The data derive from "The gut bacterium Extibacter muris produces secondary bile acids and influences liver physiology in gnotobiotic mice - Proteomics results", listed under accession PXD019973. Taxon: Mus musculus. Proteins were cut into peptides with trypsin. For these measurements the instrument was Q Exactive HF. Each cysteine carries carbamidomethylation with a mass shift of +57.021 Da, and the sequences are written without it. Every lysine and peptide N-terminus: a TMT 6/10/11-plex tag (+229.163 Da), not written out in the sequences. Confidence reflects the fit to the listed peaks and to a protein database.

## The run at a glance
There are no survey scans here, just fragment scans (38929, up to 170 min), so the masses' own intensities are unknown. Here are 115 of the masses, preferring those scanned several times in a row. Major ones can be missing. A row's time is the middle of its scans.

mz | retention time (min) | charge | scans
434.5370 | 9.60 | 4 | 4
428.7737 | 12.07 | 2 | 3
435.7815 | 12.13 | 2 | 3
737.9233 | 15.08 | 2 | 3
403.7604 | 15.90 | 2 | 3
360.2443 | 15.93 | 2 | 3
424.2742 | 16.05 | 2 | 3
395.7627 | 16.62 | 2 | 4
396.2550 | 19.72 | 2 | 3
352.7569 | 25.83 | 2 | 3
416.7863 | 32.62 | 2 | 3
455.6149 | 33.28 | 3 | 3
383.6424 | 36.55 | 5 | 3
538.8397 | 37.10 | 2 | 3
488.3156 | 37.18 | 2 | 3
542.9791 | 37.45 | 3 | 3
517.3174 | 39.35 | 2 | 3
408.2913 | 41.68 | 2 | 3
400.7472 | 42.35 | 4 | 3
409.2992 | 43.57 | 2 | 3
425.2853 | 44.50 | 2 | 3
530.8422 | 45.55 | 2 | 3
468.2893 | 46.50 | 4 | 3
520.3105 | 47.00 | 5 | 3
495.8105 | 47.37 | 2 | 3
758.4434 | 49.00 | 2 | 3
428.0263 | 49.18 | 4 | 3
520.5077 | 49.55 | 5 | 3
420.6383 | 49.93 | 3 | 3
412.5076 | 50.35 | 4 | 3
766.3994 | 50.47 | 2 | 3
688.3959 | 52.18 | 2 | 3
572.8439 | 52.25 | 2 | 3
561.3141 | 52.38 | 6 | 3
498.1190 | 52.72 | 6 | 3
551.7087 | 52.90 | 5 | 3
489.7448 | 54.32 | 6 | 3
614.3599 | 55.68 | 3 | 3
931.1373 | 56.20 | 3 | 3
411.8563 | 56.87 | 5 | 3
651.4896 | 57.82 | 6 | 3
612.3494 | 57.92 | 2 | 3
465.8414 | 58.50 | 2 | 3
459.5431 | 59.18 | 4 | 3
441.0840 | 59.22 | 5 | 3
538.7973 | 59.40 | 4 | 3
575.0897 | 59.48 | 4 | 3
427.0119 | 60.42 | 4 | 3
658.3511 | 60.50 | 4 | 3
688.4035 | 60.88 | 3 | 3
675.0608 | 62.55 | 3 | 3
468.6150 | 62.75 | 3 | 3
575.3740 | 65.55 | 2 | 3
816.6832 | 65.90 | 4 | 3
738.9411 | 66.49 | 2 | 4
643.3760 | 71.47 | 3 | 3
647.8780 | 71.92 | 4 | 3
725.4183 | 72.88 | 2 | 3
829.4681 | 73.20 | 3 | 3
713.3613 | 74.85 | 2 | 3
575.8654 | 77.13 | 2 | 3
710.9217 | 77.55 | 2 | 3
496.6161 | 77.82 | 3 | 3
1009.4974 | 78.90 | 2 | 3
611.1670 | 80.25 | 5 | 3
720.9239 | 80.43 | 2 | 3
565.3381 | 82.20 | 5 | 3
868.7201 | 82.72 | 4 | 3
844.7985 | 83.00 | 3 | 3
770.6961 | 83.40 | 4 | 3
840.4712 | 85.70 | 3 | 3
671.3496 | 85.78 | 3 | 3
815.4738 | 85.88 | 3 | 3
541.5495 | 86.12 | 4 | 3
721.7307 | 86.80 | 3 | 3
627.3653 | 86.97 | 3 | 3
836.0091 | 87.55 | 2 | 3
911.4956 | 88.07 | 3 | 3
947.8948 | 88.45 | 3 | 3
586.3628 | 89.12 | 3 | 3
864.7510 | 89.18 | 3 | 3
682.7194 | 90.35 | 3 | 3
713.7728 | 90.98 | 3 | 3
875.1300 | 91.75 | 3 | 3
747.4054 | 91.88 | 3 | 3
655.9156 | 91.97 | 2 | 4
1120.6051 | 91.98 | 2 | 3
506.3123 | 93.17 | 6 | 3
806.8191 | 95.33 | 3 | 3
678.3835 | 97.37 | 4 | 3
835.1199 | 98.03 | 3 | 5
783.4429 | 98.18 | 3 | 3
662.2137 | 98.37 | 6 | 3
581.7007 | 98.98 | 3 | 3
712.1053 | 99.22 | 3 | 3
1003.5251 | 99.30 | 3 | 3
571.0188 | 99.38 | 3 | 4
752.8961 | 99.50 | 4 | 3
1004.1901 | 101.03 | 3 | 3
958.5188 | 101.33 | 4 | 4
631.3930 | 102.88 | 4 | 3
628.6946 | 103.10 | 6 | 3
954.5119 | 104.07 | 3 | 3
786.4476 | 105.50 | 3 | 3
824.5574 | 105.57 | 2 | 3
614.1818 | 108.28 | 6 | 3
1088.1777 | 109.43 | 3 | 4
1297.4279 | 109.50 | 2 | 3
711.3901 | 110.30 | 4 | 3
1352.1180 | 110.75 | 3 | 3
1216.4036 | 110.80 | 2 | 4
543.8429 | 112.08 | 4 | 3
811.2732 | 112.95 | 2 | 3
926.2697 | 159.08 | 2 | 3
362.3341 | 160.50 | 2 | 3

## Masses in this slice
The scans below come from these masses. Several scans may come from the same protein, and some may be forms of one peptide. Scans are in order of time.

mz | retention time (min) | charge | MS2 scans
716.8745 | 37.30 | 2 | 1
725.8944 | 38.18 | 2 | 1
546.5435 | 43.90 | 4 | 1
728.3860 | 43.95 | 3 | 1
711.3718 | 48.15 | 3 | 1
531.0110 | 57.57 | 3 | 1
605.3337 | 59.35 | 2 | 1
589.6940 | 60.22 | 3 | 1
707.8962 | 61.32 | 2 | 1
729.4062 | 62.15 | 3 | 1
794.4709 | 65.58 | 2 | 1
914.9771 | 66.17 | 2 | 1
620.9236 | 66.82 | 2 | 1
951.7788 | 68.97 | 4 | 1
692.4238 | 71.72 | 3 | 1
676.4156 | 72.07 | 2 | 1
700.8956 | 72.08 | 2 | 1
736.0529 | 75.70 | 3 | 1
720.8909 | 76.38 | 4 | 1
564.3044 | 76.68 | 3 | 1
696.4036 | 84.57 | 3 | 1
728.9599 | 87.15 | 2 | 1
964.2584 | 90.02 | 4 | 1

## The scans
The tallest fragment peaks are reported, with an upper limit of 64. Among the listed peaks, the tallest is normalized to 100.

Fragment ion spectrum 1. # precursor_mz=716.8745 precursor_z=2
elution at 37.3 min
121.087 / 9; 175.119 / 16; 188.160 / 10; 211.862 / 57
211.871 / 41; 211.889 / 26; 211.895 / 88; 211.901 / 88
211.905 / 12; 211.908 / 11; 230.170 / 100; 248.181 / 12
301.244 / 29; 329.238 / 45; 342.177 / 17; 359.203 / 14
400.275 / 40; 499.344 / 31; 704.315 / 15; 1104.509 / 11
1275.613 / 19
What each peak is:
230.170 → tag ion
329.238 → b1
400.275 → b2
499.344 → b3
301.244 → a1
342.177 → y3-NH3
175.119 → y1
704.315 → y6
359.203 → y3
1104.509 → y10
Possible identities: {"VAVTEGCQPSR": 0.99}
From: Filamin-B (Flnb, Q80X90)

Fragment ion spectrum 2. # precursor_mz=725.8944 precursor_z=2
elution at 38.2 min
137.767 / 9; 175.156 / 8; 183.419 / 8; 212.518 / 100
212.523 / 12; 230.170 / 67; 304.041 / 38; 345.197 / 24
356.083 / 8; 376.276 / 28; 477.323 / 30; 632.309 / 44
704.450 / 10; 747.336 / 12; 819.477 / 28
What each peak is: nothing assigned
Possible identities: unassigned

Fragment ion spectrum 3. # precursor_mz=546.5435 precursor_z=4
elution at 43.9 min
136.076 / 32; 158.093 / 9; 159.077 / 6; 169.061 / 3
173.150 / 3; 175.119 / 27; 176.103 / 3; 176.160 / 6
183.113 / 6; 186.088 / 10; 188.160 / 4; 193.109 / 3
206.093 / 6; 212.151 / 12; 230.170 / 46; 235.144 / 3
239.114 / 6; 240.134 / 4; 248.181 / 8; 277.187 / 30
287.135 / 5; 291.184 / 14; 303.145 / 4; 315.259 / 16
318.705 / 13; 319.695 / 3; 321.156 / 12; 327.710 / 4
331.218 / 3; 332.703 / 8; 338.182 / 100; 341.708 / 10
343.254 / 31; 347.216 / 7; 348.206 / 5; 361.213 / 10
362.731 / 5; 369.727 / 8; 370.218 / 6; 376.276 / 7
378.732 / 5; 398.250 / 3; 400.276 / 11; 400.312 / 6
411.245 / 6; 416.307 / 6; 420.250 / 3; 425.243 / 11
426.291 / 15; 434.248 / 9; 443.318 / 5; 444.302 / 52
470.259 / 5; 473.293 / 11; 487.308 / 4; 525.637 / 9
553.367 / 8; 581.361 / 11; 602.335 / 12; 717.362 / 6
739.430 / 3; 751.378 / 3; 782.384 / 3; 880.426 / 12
What each peak is:
338.182 → y2
444.302 → b2
230.170 → tag ion
136.076 → imm Y
343.254 → b1
175.119 → y1
315.259 → a1
426.291 → b2-H2O
291.184 → b3^2+
321.156 → y2-NH3
602.335 → internal DEK
581.361 → b3
425.243 → b6-H2O^2+
473.293 → internal KD
361.213 → b5-H2O^2+
341.708 → b4^2+
186.088 → internal GQ
434.248 → b6^2+
158.093 → y1-NH3
332.703 → b4-H2O^2+
553.367 → a3
370.218 → b5^2+
416.307 → a2
239.114 → internal TH
717.362 → internal DEKD
159.077 → internal TG
287.135 → internal TGQ
470.259 → y5^2+
487.308 → internal EK
751.378 → y10^2+
739.430 → b5
Possible identities: {"ITHTGQVYDEKDYR": 0.99}
From: NADH dehydrogenase [ubiquinone] iron-sulfur protein 6, mitochondrial (Ndufs6, P52503)

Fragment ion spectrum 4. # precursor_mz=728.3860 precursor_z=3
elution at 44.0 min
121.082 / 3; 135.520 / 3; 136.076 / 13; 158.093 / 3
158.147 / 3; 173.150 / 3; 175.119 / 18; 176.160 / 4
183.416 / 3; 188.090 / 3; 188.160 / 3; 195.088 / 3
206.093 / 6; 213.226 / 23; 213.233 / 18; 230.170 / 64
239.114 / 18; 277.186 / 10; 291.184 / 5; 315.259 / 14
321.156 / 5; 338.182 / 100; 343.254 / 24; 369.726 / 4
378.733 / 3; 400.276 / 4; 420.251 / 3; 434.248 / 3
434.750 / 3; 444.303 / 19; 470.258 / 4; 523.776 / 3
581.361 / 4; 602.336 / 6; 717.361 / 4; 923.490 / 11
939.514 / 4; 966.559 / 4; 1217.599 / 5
Same neutral mass as scan 3, in a different charge state and at about the same time. Shared peaks include scan 3's b1, b2, b3, b3^2+, b6^2+, y1, y2 and y5^2+.
What each peak is:
338.182 → y2
230.170 → tag ion
343.254 → b1
444.303 → b2
239.114 → internal TH
175.119 → y1
315.259 → a1
136.076 → imm Y
923.490 → b12^2+
602.336 → internal DEK
321.156 → y2-NH3
1217.599 → y7
291.184 → b3^2+
581.361 → b3
939.514 → y5
717.361 → internal DEKD
470.258 → y5^2+
966.559 → b7
434.750 → b6^2+ isotope
434.248 → b6^2+
158.093 → y1-NH3
Possible identities: {"ITHTGQVYDEKDYR": 0.99}
From: NADH dehydrogenase [ubiquinone] iron-sulfur protein 6, mitochondrial (Ndufs6, P52503)

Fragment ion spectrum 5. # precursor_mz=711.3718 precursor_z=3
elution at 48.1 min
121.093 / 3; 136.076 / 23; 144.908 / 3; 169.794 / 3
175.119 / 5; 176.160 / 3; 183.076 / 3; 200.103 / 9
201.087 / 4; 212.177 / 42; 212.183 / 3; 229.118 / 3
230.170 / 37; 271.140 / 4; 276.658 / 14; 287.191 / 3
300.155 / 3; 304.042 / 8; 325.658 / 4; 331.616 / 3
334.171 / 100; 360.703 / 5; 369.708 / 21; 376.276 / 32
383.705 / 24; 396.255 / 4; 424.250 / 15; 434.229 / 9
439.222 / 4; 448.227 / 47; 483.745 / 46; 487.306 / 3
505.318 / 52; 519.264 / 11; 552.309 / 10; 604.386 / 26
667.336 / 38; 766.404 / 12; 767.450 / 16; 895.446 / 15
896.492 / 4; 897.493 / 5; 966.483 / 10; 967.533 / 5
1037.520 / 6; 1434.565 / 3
What each peak is:
334.171 → b4^2+
505.318 → y2
448.227 → b6^2+
483.745 → b7^2+
667.336 → b4
230.170 → tag ion
376.276 → y1
604.386 → y3
383.705 → b5^2+
136.076 → imm Y
767.450 → y4
424.250 → b2
895.446 → b6
276.658 → b3^2+
766.404 → b5
519.264 → b8^2+
966.483 → b7
552.309 → b3
200.103 → internal AQ
1037.520 → b8
967.533 → y6
325.658 → b4-NH3^2+
396.255 → a2
896.492 → y5
271.140 → internal AAQ
439.222 → b6-H2O^2+
201.087 → internal EA
229.118 → internal VE
287.191 → b1
183.076 → internal EA-H2O
487.306 → y2-H2O
300.155 → internal VEA
Possible identities: {"GHQDVEAAQAEYVEK": 0.99}
From: Propionyl-CoA carboxylase beta chain, mitochondrial (Pccb, Q99MN9)

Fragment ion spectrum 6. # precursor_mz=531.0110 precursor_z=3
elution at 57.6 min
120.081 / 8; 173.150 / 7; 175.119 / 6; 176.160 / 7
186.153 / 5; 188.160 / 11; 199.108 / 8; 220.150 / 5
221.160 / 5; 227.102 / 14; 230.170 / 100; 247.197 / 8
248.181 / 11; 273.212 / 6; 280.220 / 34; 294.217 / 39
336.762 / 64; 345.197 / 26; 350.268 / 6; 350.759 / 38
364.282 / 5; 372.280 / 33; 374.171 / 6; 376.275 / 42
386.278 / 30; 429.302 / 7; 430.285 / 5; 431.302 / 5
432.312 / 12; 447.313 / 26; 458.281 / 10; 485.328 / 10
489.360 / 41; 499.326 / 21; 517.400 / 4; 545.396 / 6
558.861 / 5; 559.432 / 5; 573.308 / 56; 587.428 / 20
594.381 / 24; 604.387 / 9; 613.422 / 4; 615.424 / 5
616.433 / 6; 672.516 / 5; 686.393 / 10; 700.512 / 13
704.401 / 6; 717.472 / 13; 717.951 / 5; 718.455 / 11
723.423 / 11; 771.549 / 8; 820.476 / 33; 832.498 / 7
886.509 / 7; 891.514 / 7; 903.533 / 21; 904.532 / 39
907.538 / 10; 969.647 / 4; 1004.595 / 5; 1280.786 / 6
What each peak is:
230.170 → tag ion
376.275 → y1
294.217 → b1^2+
350.759 → b2^2+
820.476 → y5
386.278 → b3^2+
447.313 → y2
594.381 → y3
499.326 → b5^2+
587.428 → b1
700.512 → b2
723.423 → y4
771.549 → b3
120.081 → imm F
429.302 → y2-H2O
891.514 → y6
374.171 → internal PEF
430.285 → y2-NH3
672.516 → a2
559.432 → a1
1004.595 → y7
Possible identities: {"KLAPEFAK": 0.99}
From: Peroxiredoxin-6 (Prdx6, O08709)

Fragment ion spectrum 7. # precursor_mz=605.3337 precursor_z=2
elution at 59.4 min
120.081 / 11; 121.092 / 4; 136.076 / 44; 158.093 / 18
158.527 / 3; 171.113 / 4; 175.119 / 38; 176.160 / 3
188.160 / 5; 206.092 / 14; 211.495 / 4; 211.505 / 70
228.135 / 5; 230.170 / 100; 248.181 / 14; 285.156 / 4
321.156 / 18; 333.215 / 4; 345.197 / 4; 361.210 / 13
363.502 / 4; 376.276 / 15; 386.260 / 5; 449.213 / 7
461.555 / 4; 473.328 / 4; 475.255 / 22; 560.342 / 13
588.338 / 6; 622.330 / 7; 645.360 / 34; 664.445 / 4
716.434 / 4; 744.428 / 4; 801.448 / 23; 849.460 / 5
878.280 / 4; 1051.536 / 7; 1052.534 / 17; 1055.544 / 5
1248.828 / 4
What each peak is:
230.170 → tag ion
136.076 → imm Y
175.119 → y1
645.360 → b4
801.448 → b6
475.255 → b2
321.156 → y2-NH3
158.093 → y1-NH3
560.342 → a3
361.210 → b1
622.330 → y6
449.213 → y4-NH3
588.338 → b3
228.135 → internal NL
849.460 → y8
716.434 → a5
285.156 → internal NLG
744.428 → b5
171.113 → internal LG
333.215 → a1
Possible identities: {"MNLGVGAYR": 0.99}
From: Aspartate aminotransferase, mitochondrial (Got2, P05202)

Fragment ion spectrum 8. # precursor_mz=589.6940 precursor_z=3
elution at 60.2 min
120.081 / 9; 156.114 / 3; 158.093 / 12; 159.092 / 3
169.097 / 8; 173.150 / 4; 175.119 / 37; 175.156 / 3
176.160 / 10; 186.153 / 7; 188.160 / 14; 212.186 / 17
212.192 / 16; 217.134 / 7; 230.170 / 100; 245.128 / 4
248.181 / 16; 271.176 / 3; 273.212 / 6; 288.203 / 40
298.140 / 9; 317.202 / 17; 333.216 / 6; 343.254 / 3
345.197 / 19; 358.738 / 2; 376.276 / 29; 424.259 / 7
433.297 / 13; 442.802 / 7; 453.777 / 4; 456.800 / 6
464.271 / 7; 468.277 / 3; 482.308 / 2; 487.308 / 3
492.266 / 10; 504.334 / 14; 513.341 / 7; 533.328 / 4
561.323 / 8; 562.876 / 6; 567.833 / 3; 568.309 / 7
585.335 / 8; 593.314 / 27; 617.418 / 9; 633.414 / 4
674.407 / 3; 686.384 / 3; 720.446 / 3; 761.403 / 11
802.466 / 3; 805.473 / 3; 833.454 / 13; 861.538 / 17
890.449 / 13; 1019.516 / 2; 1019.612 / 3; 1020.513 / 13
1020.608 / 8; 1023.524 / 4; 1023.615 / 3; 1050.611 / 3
What each peak is:
230.170 → tag ion
288.203 → y2
175.119 → y1
504.334 → b5-H2O^2+
158.093 → y1-NH3
513.341 → b5^2+
456.800 → b4^2+
562.876 → b6^2+
271.176 → y2-NH3
1050.611 → y9
482.308 → y4
358.738 → b2^2+
Possible identities: {"KEPVLVCPPLR picked at isotope +1": 0.80, "MKESLSSIGK": 0.10}
Another sequence also explains some of the peaks.
From: Large ribosomal subunit protein mL50 (Mrpl50, Q8VDT9), if the peptide is right

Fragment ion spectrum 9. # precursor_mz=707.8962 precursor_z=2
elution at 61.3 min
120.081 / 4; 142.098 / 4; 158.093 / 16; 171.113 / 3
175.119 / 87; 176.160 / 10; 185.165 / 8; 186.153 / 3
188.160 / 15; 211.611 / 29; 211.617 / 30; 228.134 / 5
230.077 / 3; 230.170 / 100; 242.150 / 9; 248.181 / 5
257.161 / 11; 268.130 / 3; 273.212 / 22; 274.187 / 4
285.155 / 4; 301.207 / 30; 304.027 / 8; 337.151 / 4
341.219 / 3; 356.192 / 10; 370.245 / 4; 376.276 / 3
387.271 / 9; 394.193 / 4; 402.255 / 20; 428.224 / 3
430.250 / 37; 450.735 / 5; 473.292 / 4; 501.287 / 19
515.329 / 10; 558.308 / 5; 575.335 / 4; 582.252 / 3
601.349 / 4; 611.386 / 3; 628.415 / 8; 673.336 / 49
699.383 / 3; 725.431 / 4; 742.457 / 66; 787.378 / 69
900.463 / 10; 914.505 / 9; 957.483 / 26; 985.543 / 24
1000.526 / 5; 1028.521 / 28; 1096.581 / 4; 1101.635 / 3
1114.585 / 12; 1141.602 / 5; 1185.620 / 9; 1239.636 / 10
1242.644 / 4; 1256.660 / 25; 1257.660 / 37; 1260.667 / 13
What each peak is:
230.170 → tag ion
175.119 → y1
787.378 → b6
742.457 → y7
673.336 → b5
430.250 → b2
301.207 → b1
1028.521 → b9
957.483 → b8
985.543 → y10
273.212 → a1
402.255 → a2
501.287 → b3
158.093 → y1-NH3
1114.585 → y11
257.161 → y2-NH3
900.463 → b7
515.329 → y5
356.192 → internal NLGA
387.271 → y3
914.505 → y9
242.150 → internal LGA
628.415 → y6
558.308 → b4
228.134 → internal NL
1141.602 → b10
1000.526 → a9
1096.581 → y11-H2O
370.245 → y3-NH3
285.155 → internal NLG
473.292 → a3
725.431 → y7-NH3
274.187 → y2
230.077 → internal DN
341.219 → internal GALV
611.386 → y6-NH3
699.383 → p-NH3^2+
171.113 → internal LG
Possible identities: {"AEAGDNLGALVR": 0.99}
From: Elongation factor Tu, mitochondrial (Tufm, Q8BFR5)

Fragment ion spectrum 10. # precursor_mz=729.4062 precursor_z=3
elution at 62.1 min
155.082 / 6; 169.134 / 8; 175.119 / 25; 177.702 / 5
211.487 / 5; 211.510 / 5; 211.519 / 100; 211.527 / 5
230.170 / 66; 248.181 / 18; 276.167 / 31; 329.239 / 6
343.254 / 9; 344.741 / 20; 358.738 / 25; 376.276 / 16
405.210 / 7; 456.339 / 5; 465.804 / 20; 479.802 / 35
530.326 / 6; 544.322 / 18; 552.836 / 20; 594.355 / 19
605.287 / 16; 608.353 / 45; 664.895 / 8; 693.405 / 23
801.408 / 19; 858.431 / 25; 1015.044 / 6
What each peak is:
230.170 → tag ion
608.353 → b6^2+
479.802 → b4^2+
276.167 → y2
358.738 → b2^2+
858.431 → y8
175.119 → y1
693.405 → b8^2+
801.408 → y7
544.322 → b5^2+
605.287 → y5
664.895 → b7^2+
405.210 → y3
155.082 → internal GP
Possible identities: {"KELEEQLGPVAEETR": 0.99}
From: Apolipoprotein E (Apoe, P08226)

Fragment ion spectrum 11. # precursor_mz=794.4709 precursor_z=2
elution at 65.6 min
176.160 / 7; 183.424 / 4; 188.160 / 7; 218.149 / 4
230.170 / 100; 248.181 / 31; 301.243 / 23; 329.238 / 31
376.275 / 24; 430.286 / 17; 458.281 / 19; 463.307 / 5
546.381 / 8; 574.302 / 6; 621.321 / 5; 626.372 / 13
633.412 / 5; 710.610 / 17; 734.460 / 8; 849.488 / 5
What each peak is:
230.170 → tag ion
329.238 → b1
376.275 → y1
301.243 → a1
458.281 → b2
430.286 → a2
626.372 → b4
546.381 → y3
734.460 → y5
633.412 → y4
849.488 → y6
Possible identities: {"VEPAIDTSGIK": 0.99}
From: Filamin-B (Flnb, Q80X90)

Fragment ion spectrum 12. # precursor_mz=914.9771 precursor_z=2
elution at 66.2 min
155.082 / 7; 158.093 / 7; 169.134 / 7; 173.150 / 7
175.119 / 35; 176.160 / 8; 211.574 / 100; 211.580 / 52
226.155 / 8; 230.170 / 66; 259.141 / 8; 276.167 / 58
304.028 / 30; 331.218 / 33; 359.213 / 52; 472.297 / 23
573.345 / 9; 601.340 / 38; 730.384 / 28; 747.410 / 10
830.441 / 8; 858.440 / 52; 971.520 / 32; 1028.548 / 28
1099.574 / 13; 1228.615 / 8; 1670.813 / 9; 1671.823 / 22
What each peak is:
230.170 → tag ion
276.167 → y2
359.213 → b1
858.440 → b5
601.340 → b3
175.119 → y1
331.218 → a1
971.520 → b6
1028.548 → b7
730.384 → b4
472.297 → b2
1099.574 → y10
573.345 → a3
1228.615 → y11
830.441 → a5
259.141 → y2-NH3
158.093 → y1-NH3
155.082 → internal GP
Possible identities: {"ELEEQLGPVAEETR": 0.99}
From: Apolipoprotein E (Apoe, P08226)

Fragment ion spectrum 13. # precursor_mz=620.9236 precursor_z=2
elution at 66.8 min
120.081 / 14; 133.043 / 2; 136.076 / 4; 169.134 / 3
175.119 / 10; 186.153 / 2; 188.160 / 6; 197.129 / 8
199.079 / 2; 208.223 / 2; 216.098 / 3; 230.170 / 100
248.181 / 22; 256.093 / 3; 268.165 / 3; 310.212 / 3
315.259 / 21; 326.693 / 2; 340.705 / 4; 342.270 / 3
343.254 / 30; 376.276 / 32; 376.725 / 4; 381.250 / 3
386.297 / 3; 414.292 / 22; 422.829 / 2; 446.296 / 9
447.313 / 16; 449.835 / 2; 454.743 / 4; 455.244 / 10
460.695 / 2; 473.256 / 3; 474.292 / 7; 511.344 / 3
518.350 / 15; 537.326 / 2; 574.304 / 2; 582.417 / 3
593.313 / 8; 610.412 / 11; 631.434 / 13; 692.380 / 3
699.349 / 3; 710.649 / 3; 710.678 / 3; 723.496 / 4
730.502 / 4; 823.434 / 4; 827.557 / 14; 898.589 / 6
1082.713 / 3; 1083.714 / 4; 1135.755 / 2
What each peak is:
230.170 → tag ion
376.276 → y1
343.254 → b1
414.292 → b2
315.259 → a1
447.313 → y2
518.350 → y3
827.557 → y6
631.434 → y4
610.412 → b4
197.129 → internal PV
898.589 → y7
730.502 → y5
723.496 → b5
169.134 → internal PV-CO
386.297 → a2
268.165 → internal APV
310.212 → internal PVL
582.417 → a4
511.344 → b3
381.250 → internal APVL
Possible identities: {"IAPVLAAK": 0.99}
From: Glutamine amidotransferase-like class 1 domain-containing protein 3, mitochondrial (Gatd3, Q9D172)

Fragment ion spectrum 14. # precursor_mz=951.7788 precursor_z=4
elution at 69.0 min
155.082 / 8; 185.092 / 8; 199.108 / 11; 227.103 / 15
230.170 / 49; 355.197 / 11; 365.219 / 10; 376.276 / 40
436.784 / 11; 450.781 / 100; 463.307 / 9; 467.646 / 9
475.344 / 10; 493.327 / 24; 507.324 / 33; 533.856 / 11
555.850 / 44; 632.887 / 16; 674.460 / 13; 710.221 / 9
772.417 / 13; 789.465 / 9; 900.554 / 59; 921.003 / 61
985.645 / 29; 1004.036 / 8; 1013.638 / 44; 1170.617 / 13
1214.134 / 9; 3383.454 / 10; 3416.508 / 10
What each peak is:
450.781 → b4^2+
921.003 → y16^2+
900.554 → b4
230.170 → tag ion
1013.638 → b5
555.850 → b6^2+
376.276 → y1
507.324 → b5^2+
985.645 → a5
632.887 → b8^2+
227.103 → internal PE
772.417 → y13^2+
1170.617 → y21^2+
674.460 → b2
355.197 → internal PGLS
199.108 → internal TP
365.219 → internal LPPG
1214.134 → y22^2+
463.307 → y2
185.092 → internal SP
155.082 → internal PG
Possible identities: {"SKPELPPGLSPEATTPVTPSRPEGGETGLSK": 0.90}
From: Partner of Y14 and mago (Pym1, Q8CHP5)

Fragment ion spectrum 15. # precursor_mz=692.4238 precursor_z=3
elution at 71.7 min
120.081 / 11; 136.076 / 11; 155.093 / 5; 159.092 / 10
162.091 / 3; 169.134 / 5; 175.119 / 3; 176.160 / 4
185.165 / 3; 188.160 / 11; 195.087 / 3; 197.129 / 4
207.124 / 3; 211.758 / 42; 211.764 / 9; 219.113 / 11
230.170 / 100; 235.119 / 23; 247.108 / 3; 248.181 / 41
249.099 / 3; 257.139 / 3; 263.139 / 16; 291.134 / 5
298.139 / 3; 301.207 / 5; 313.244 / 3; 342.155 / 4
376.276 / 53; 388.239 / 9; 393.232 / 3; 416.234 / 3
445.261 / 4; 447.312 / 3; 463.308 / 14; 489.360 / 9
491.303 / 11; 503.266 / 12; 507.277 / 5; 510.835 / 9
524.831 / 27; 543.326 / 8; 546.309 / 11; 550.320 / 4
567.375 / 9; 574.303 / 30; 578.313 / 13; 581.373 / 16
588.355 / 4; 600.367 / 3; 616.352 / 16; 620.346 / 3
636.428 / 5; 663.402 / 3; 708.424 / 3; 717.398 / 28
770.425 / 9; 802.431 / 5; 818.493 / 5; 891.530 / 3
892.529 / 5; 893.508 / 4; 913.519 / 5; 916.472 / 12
What each peak is:
230.170 → tag ion
376.276 → y1
717.398 → y4
524.831 → b5^2+
581.373 → b6^2+
578.313 → b3
491.303 → y2
136.076 → imm Y
913.519 → y6
507.277 → b2
550.320 → a3
620.346 → y3
393.232 → b1
Possible identities: {"YNALKIPVPEDK picked at isotope +1": 0.99}
From: ATP synthase peripheral stalk subunit d, mitochondrial (Atp5pd, Q9DCX2)

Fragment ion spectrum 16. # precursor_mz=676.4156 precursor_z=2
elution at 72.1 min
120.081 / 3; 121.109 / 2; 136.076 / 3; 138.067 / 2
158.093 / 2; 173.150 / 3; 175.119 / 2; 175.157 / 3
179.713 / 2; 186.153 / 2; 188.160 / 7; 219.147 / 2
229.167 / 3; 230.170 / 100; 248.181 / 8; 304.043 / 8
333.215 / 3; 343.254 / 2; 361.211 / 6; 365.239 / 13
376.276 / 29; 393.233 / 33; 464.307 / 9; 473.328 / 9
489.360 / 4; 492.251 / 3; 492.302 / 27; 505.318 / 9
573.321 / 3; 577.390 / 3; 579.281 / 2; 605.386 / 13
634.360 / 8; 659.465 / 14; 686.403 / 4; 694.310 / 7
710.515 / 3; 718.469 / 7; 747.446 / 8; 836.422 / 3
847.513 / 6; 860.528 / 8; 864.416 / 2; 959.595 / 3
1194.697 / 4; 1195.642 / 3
What each peak is:
230.170 → tag ion
393.233 → b1
376.276 → y1
492.302 → b2
605.386 → b3
365.239 → a1
464.307 → a2
505.318 → y2
860.528 → y5
747.446 → y4
634.360 → y3
718.469 → b4
847.513 → b5
577.390 → a3
136.076 → imm Y
959.595 → y6
Possible identities: {"YVLLEEK": 0.99}
From: Alpha-2-macroglobulin receptor-associated protein (Lrpap1, P55302)

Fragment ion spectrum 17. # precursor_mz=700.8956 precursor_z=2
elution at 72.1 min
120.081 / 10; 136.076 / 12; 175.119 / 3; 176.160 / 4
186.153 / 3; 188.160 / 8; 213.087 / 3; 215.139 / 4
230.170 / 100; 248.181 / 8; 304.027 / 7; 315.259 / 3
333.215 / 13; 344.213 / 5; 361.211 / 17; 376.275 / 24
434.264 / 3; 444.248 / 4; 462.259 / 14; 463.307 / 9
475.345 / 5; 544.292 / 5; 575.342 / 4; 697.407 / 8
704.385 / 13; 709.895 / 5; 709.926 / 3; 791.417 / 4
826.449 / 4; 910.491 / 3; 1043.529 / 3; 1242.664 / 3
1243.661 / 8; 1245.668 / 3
What each peak is:
230.170 → tag ion
376.275 → y1
361.211 → b1
462.259 → b2
704.385 → b4
333.215 → a1
120.081 → imm F
463.307 → y2
697.407 → y4
575.342 → b3
791.417 → b5
444.248 → b2-H2O
826.449 → y5
434.264 → a2
Possible identities: {"MTLESFSK": 0.99}
From: Glutathione S-transferase omega-1 (Gsto1, O09131)

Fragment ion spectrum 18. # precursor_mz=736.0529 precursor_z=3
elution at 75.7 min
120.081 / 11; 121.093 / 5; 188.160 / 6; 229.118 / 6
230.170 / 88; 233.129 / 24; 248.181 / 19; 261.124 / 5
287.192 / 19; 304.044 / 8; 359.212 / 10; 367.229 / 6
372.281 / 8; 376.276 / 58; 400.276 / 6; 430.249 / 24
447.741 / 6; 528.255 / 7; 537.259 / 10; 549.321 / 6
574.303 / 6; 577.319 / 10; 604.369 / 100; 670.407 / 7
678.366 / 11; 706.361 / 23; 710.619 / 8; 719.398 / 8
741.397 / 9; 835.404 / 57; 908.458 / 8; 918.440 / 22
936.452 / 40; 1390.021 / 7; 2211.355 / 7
What each peak is:
604.369 → y3
230.170 → tag ion
376.276 → y1
835.404 → b5
936.452 → b6
430.249 → b2
706.361 → b4
918.440 → b6-H2O
120.081 → imm F
678.366 → a4
577.319 → b3
359.212 → b1
537.259 → b7^2+
719.398 → y4
908.458 → a6
528.255 → b7-H2O^2+
549.321 → a3
229.118 → internal LD
Possible identities: {"EAFEETHLTSLDPMK": 0.99}
From: Pyridoxine-5'-phosphate oxidase (Pnpo, Q91XF0)

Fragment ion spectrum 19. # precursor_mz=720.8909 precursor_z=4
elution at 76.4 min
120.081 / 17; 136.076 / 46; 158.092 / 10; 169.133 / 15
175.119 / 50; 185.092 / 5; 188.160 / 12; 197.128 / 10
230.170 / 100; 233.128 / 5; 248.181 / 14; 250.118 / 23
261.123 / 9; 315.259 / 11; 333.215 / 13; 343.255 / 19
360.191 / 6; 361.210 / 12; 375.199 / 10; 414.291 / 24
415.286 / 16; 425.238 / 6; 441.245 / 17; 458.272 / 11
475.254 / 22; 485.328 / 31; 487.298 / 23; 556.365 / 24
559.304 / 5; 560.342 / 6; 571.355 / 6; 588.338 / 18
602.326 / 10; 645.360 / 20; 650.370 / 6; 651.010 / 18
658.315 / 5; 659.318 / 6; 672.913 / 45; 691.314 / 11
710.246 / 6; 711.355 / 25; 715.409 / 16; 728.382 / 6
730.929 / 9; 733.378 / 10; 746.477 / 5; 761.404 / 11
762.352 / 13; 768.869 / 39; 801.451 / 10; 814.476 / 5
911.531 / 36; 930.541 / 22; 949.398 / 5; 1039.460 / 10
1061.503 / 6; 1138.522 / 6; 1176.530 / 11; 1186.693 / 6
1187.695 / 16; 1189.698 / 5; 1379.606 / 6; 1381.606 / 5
Compared with scan 7, this peptide measures about 1670.88 Da heavier. The peaks in common include that scan's b1, b2, b3, b4, b6 and y1.
What each peak is:
230.170 → tag ion
175.119 → y1
136.076 → imm Y
672.913 → y10^2+
768.869 → b12^2+
711.355 → b11^2+
475.254 → b2
930.541 → y8
645.360 → b4
651.010 → b14^3+
588.338 → b3
441.245 → y4-NH3
333.215 → a1
361.210 → b1
458.272 → y4
158.092 → y1-NH3
801.451 → b6
602.326 → y20^4+
560.342 → a3
360.191 → internal PYV
571.355 → y5
Possible identities: {"MNLGVGAYRDDN[Deamidated]GKPYVLPSVR": 0.99}
From: Aspartate aminotransferase, mitochondrial (Got2, P05202)

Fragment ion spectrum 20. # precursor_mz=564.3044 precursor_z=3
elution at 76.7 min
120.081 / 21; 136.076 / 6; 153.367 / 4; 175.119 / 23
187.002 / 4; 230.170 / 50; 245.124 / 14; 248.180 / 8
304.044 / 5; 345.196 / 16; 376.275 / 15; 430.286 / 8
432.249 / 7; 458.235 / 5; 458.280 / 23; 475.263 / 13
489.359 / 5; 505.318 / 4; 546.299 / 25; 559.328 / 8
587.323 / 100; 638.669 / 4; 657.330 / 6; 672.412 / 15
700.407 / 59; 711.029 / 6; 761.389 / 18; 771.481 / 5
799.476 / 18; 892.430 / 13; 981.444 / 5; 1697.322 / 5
What each peak is:
587.323 → b3
700.407 → b4
230.170 → tag ion
546.299 → y5
175.119 → y1
458.280 → b2
799.476 → b5
761.389 → y7
345.196 → b1
672.412 → a4
245.124 → y2-NH3
475.263 → y4
892.430 → y8
430.286 → a2
559.328 → a3
657.330 → y6-NH3
771.481 → a5
458.235 → y4-NH3
Possible identities: {"DIELVMSQANVSR": 0.99}
From: Nascent polypeptide-associated complex subunit alpha (Naca, Q60817)

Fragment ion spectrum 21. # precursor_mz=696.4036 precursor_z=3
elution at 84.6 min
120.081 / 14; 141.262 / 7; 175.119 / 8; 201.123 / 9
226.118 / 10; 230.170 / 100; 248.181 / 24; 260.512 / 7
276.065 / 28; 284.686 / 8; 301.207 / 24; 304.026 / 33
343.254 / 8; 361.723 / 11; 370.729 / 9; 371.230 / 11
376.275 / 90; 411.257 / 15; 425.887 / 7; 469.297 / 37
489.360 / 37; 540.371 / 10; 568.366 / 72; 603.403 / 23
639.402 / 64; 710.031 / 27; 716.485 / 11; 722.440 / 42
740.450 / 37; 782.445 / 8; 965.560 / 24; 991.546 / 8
What each peak is:
230.170 → tag ion
376.275 → y1
568.366 → b4
639.402 → b5
722.440 → b6-H2O
740.450 → b6
489.360 → y2
469.297 → b3
276.065 → internal CD
301.207 → b1
965.560 → b9-H2O
603.403 → y3
716.485 → y4
371.230 → internal VATV
540.371 → a4
201.123 → internal TV
991.546 → y6
Possible identities: {"APAVATVGSICDLNLK": 0.99}
From: Filamin-B (Flnb, Q80X90)

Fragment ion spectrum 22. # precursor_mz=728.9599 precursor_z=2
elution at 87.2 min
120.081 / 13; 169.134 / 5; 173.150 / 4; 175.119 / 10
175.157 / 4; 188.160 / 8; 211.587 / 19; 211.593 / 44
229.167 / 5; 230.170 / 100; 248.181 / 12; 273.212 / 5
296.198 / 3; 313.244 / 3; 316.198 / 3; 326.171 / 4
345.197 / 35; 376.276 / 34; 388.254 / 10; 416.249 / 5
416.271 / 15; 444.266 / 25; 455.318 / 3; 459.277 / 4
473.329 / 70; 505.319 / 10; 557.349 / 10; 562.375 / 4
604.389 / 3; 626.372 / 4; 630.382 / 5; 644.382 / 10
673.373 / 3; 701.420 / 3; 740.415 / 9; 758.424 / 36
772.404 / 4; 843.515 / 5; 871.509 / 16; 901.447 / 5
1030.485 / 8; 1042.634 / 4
What each peak is:
230.170 → tag ion
473.329 → y2
758.424 → b5
345.197 → b1
376.276 → y1
444.266 → b2
871.509 → b6
416.271 → a2
644.382 → b4
557.349 → b3
740.415 → b5-H2O
843.515 → a6
626.372 → b4-H2O
455.318 → y2-H2O
Possible identities: {"DVLSNLIPK": 0.99}
From: Citrate synthase, mitochondrial (Cs, Q9CZU6)

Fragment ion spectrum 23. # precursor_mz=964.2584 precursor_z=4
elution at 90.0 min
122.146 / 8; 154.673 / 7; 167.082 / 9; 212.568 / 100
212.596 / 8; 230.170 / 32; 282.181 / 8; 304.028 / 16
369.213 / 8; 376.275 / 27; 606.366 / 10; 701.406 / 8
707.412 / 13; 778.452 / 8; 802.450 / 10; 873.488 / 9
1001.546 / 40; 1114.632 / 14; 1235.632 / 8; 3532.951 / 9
What each peak is:
1001.546 → b8
230.170 → tag ion
376.275 → y1
1114.632 → b9
707.412 → y4
802.450 → b6
606.366 → y3
873.488 → b7
1235.632 → y10
778.452 → y5
701.406 → b5
369.213 → internal IPSA
282.181 → internal PLA
Possible identities: {"VSLGDTAQIPSALQGPQATPLAASDPSDSAATTEK": 0.90}
From: Partner of Y14 and mago (Pym1, Q8CHP5)

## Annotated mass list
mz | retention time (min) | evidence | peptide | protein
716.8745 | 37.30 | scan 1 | VAVTEGCQPSR | Flnb
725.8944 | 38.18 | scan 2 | no label | -
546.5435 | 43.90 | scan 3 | ITHTGQVYDEKDYR | Ndufs6
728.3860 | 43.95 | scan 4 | ITHTGQVYDEKDYR | Ndufs6
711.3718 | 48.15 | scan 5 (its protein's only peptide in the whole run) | GHQDVEAAQAEYVEK | Pccb (rests on one peptide)
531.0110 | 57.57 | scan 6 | KLAPEFAK | Prdx6
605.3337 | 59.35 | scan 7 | MNLGVGAYR | Got2
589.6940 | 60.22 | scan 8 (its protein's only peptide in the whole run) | KEPVLVCPPLR picked at isotope +1 (uncertain) | Mrpl50, if the peptide is right (rests on one peptide)
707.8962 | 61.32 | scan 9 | AEAGDNLGALVR | Tufm
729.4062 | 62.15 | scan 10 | KELEEQLGPVAEETR | Apoe
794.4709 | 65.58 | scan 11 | VEPAIDTSGIK | Flnb
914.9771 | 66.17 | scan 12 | ELEEQLGPVAEETR | Apoe
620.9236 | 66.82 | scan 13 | IAPVLAAK | Gatd3
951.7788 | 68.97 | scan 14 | SKPELPPGLSPEATTPVTPSRPEGGETGLSK | Pym1
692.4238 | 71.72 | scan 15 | YNALKIPVPEDK picked at isotope +1 | Atp5pd
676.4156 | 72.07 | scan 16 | YVLLEEK | Lrpap1
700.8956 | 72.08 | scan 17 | MTLESFSK | Gsto1
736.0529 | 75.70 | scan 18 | EAFEETHLTSLDPMK | Pnpo
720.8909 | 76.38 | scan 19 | MNLGVGAYRDDN[Deamidated]GKPYVLPSVR | Got2
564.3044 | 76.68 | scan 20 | DIELVMSQANVSR | Naca
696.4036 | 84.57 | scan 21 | APAVATVGSICDLNLK | Flnb
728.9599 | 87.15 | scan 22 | DVLSNLIPK | Cs
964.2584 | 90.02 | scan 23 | VSLGDTAQIPSALQGPQATPLAASDPSDSAATTEK | Pym1

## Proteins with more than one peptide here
- Scans 1, 11 and 21: 3 peptides of Filamin-B (Flnb, Q80X90). These scans cover residues 1222-1232, 1320-1330 and 2105-2120 of its 2602 residues.
- Scans 7 and 19: 2 peptides of Aspartate aminotransferase, mitochondrial (Got2, P05202). These scans cover residues 60-81 of its 430 residues.
- Scans 10 and 12: 2 peptides of Apolipoprotein E (Apoe, P08226). These scans cover residues 86-100 of its 311 residues.
- Scans 14 and 23: 2 peptides of Partner of Y14 and mago (Pym1, Q8CHP5). These scans cover residues 55-85 and 115-149 of its 203 residues.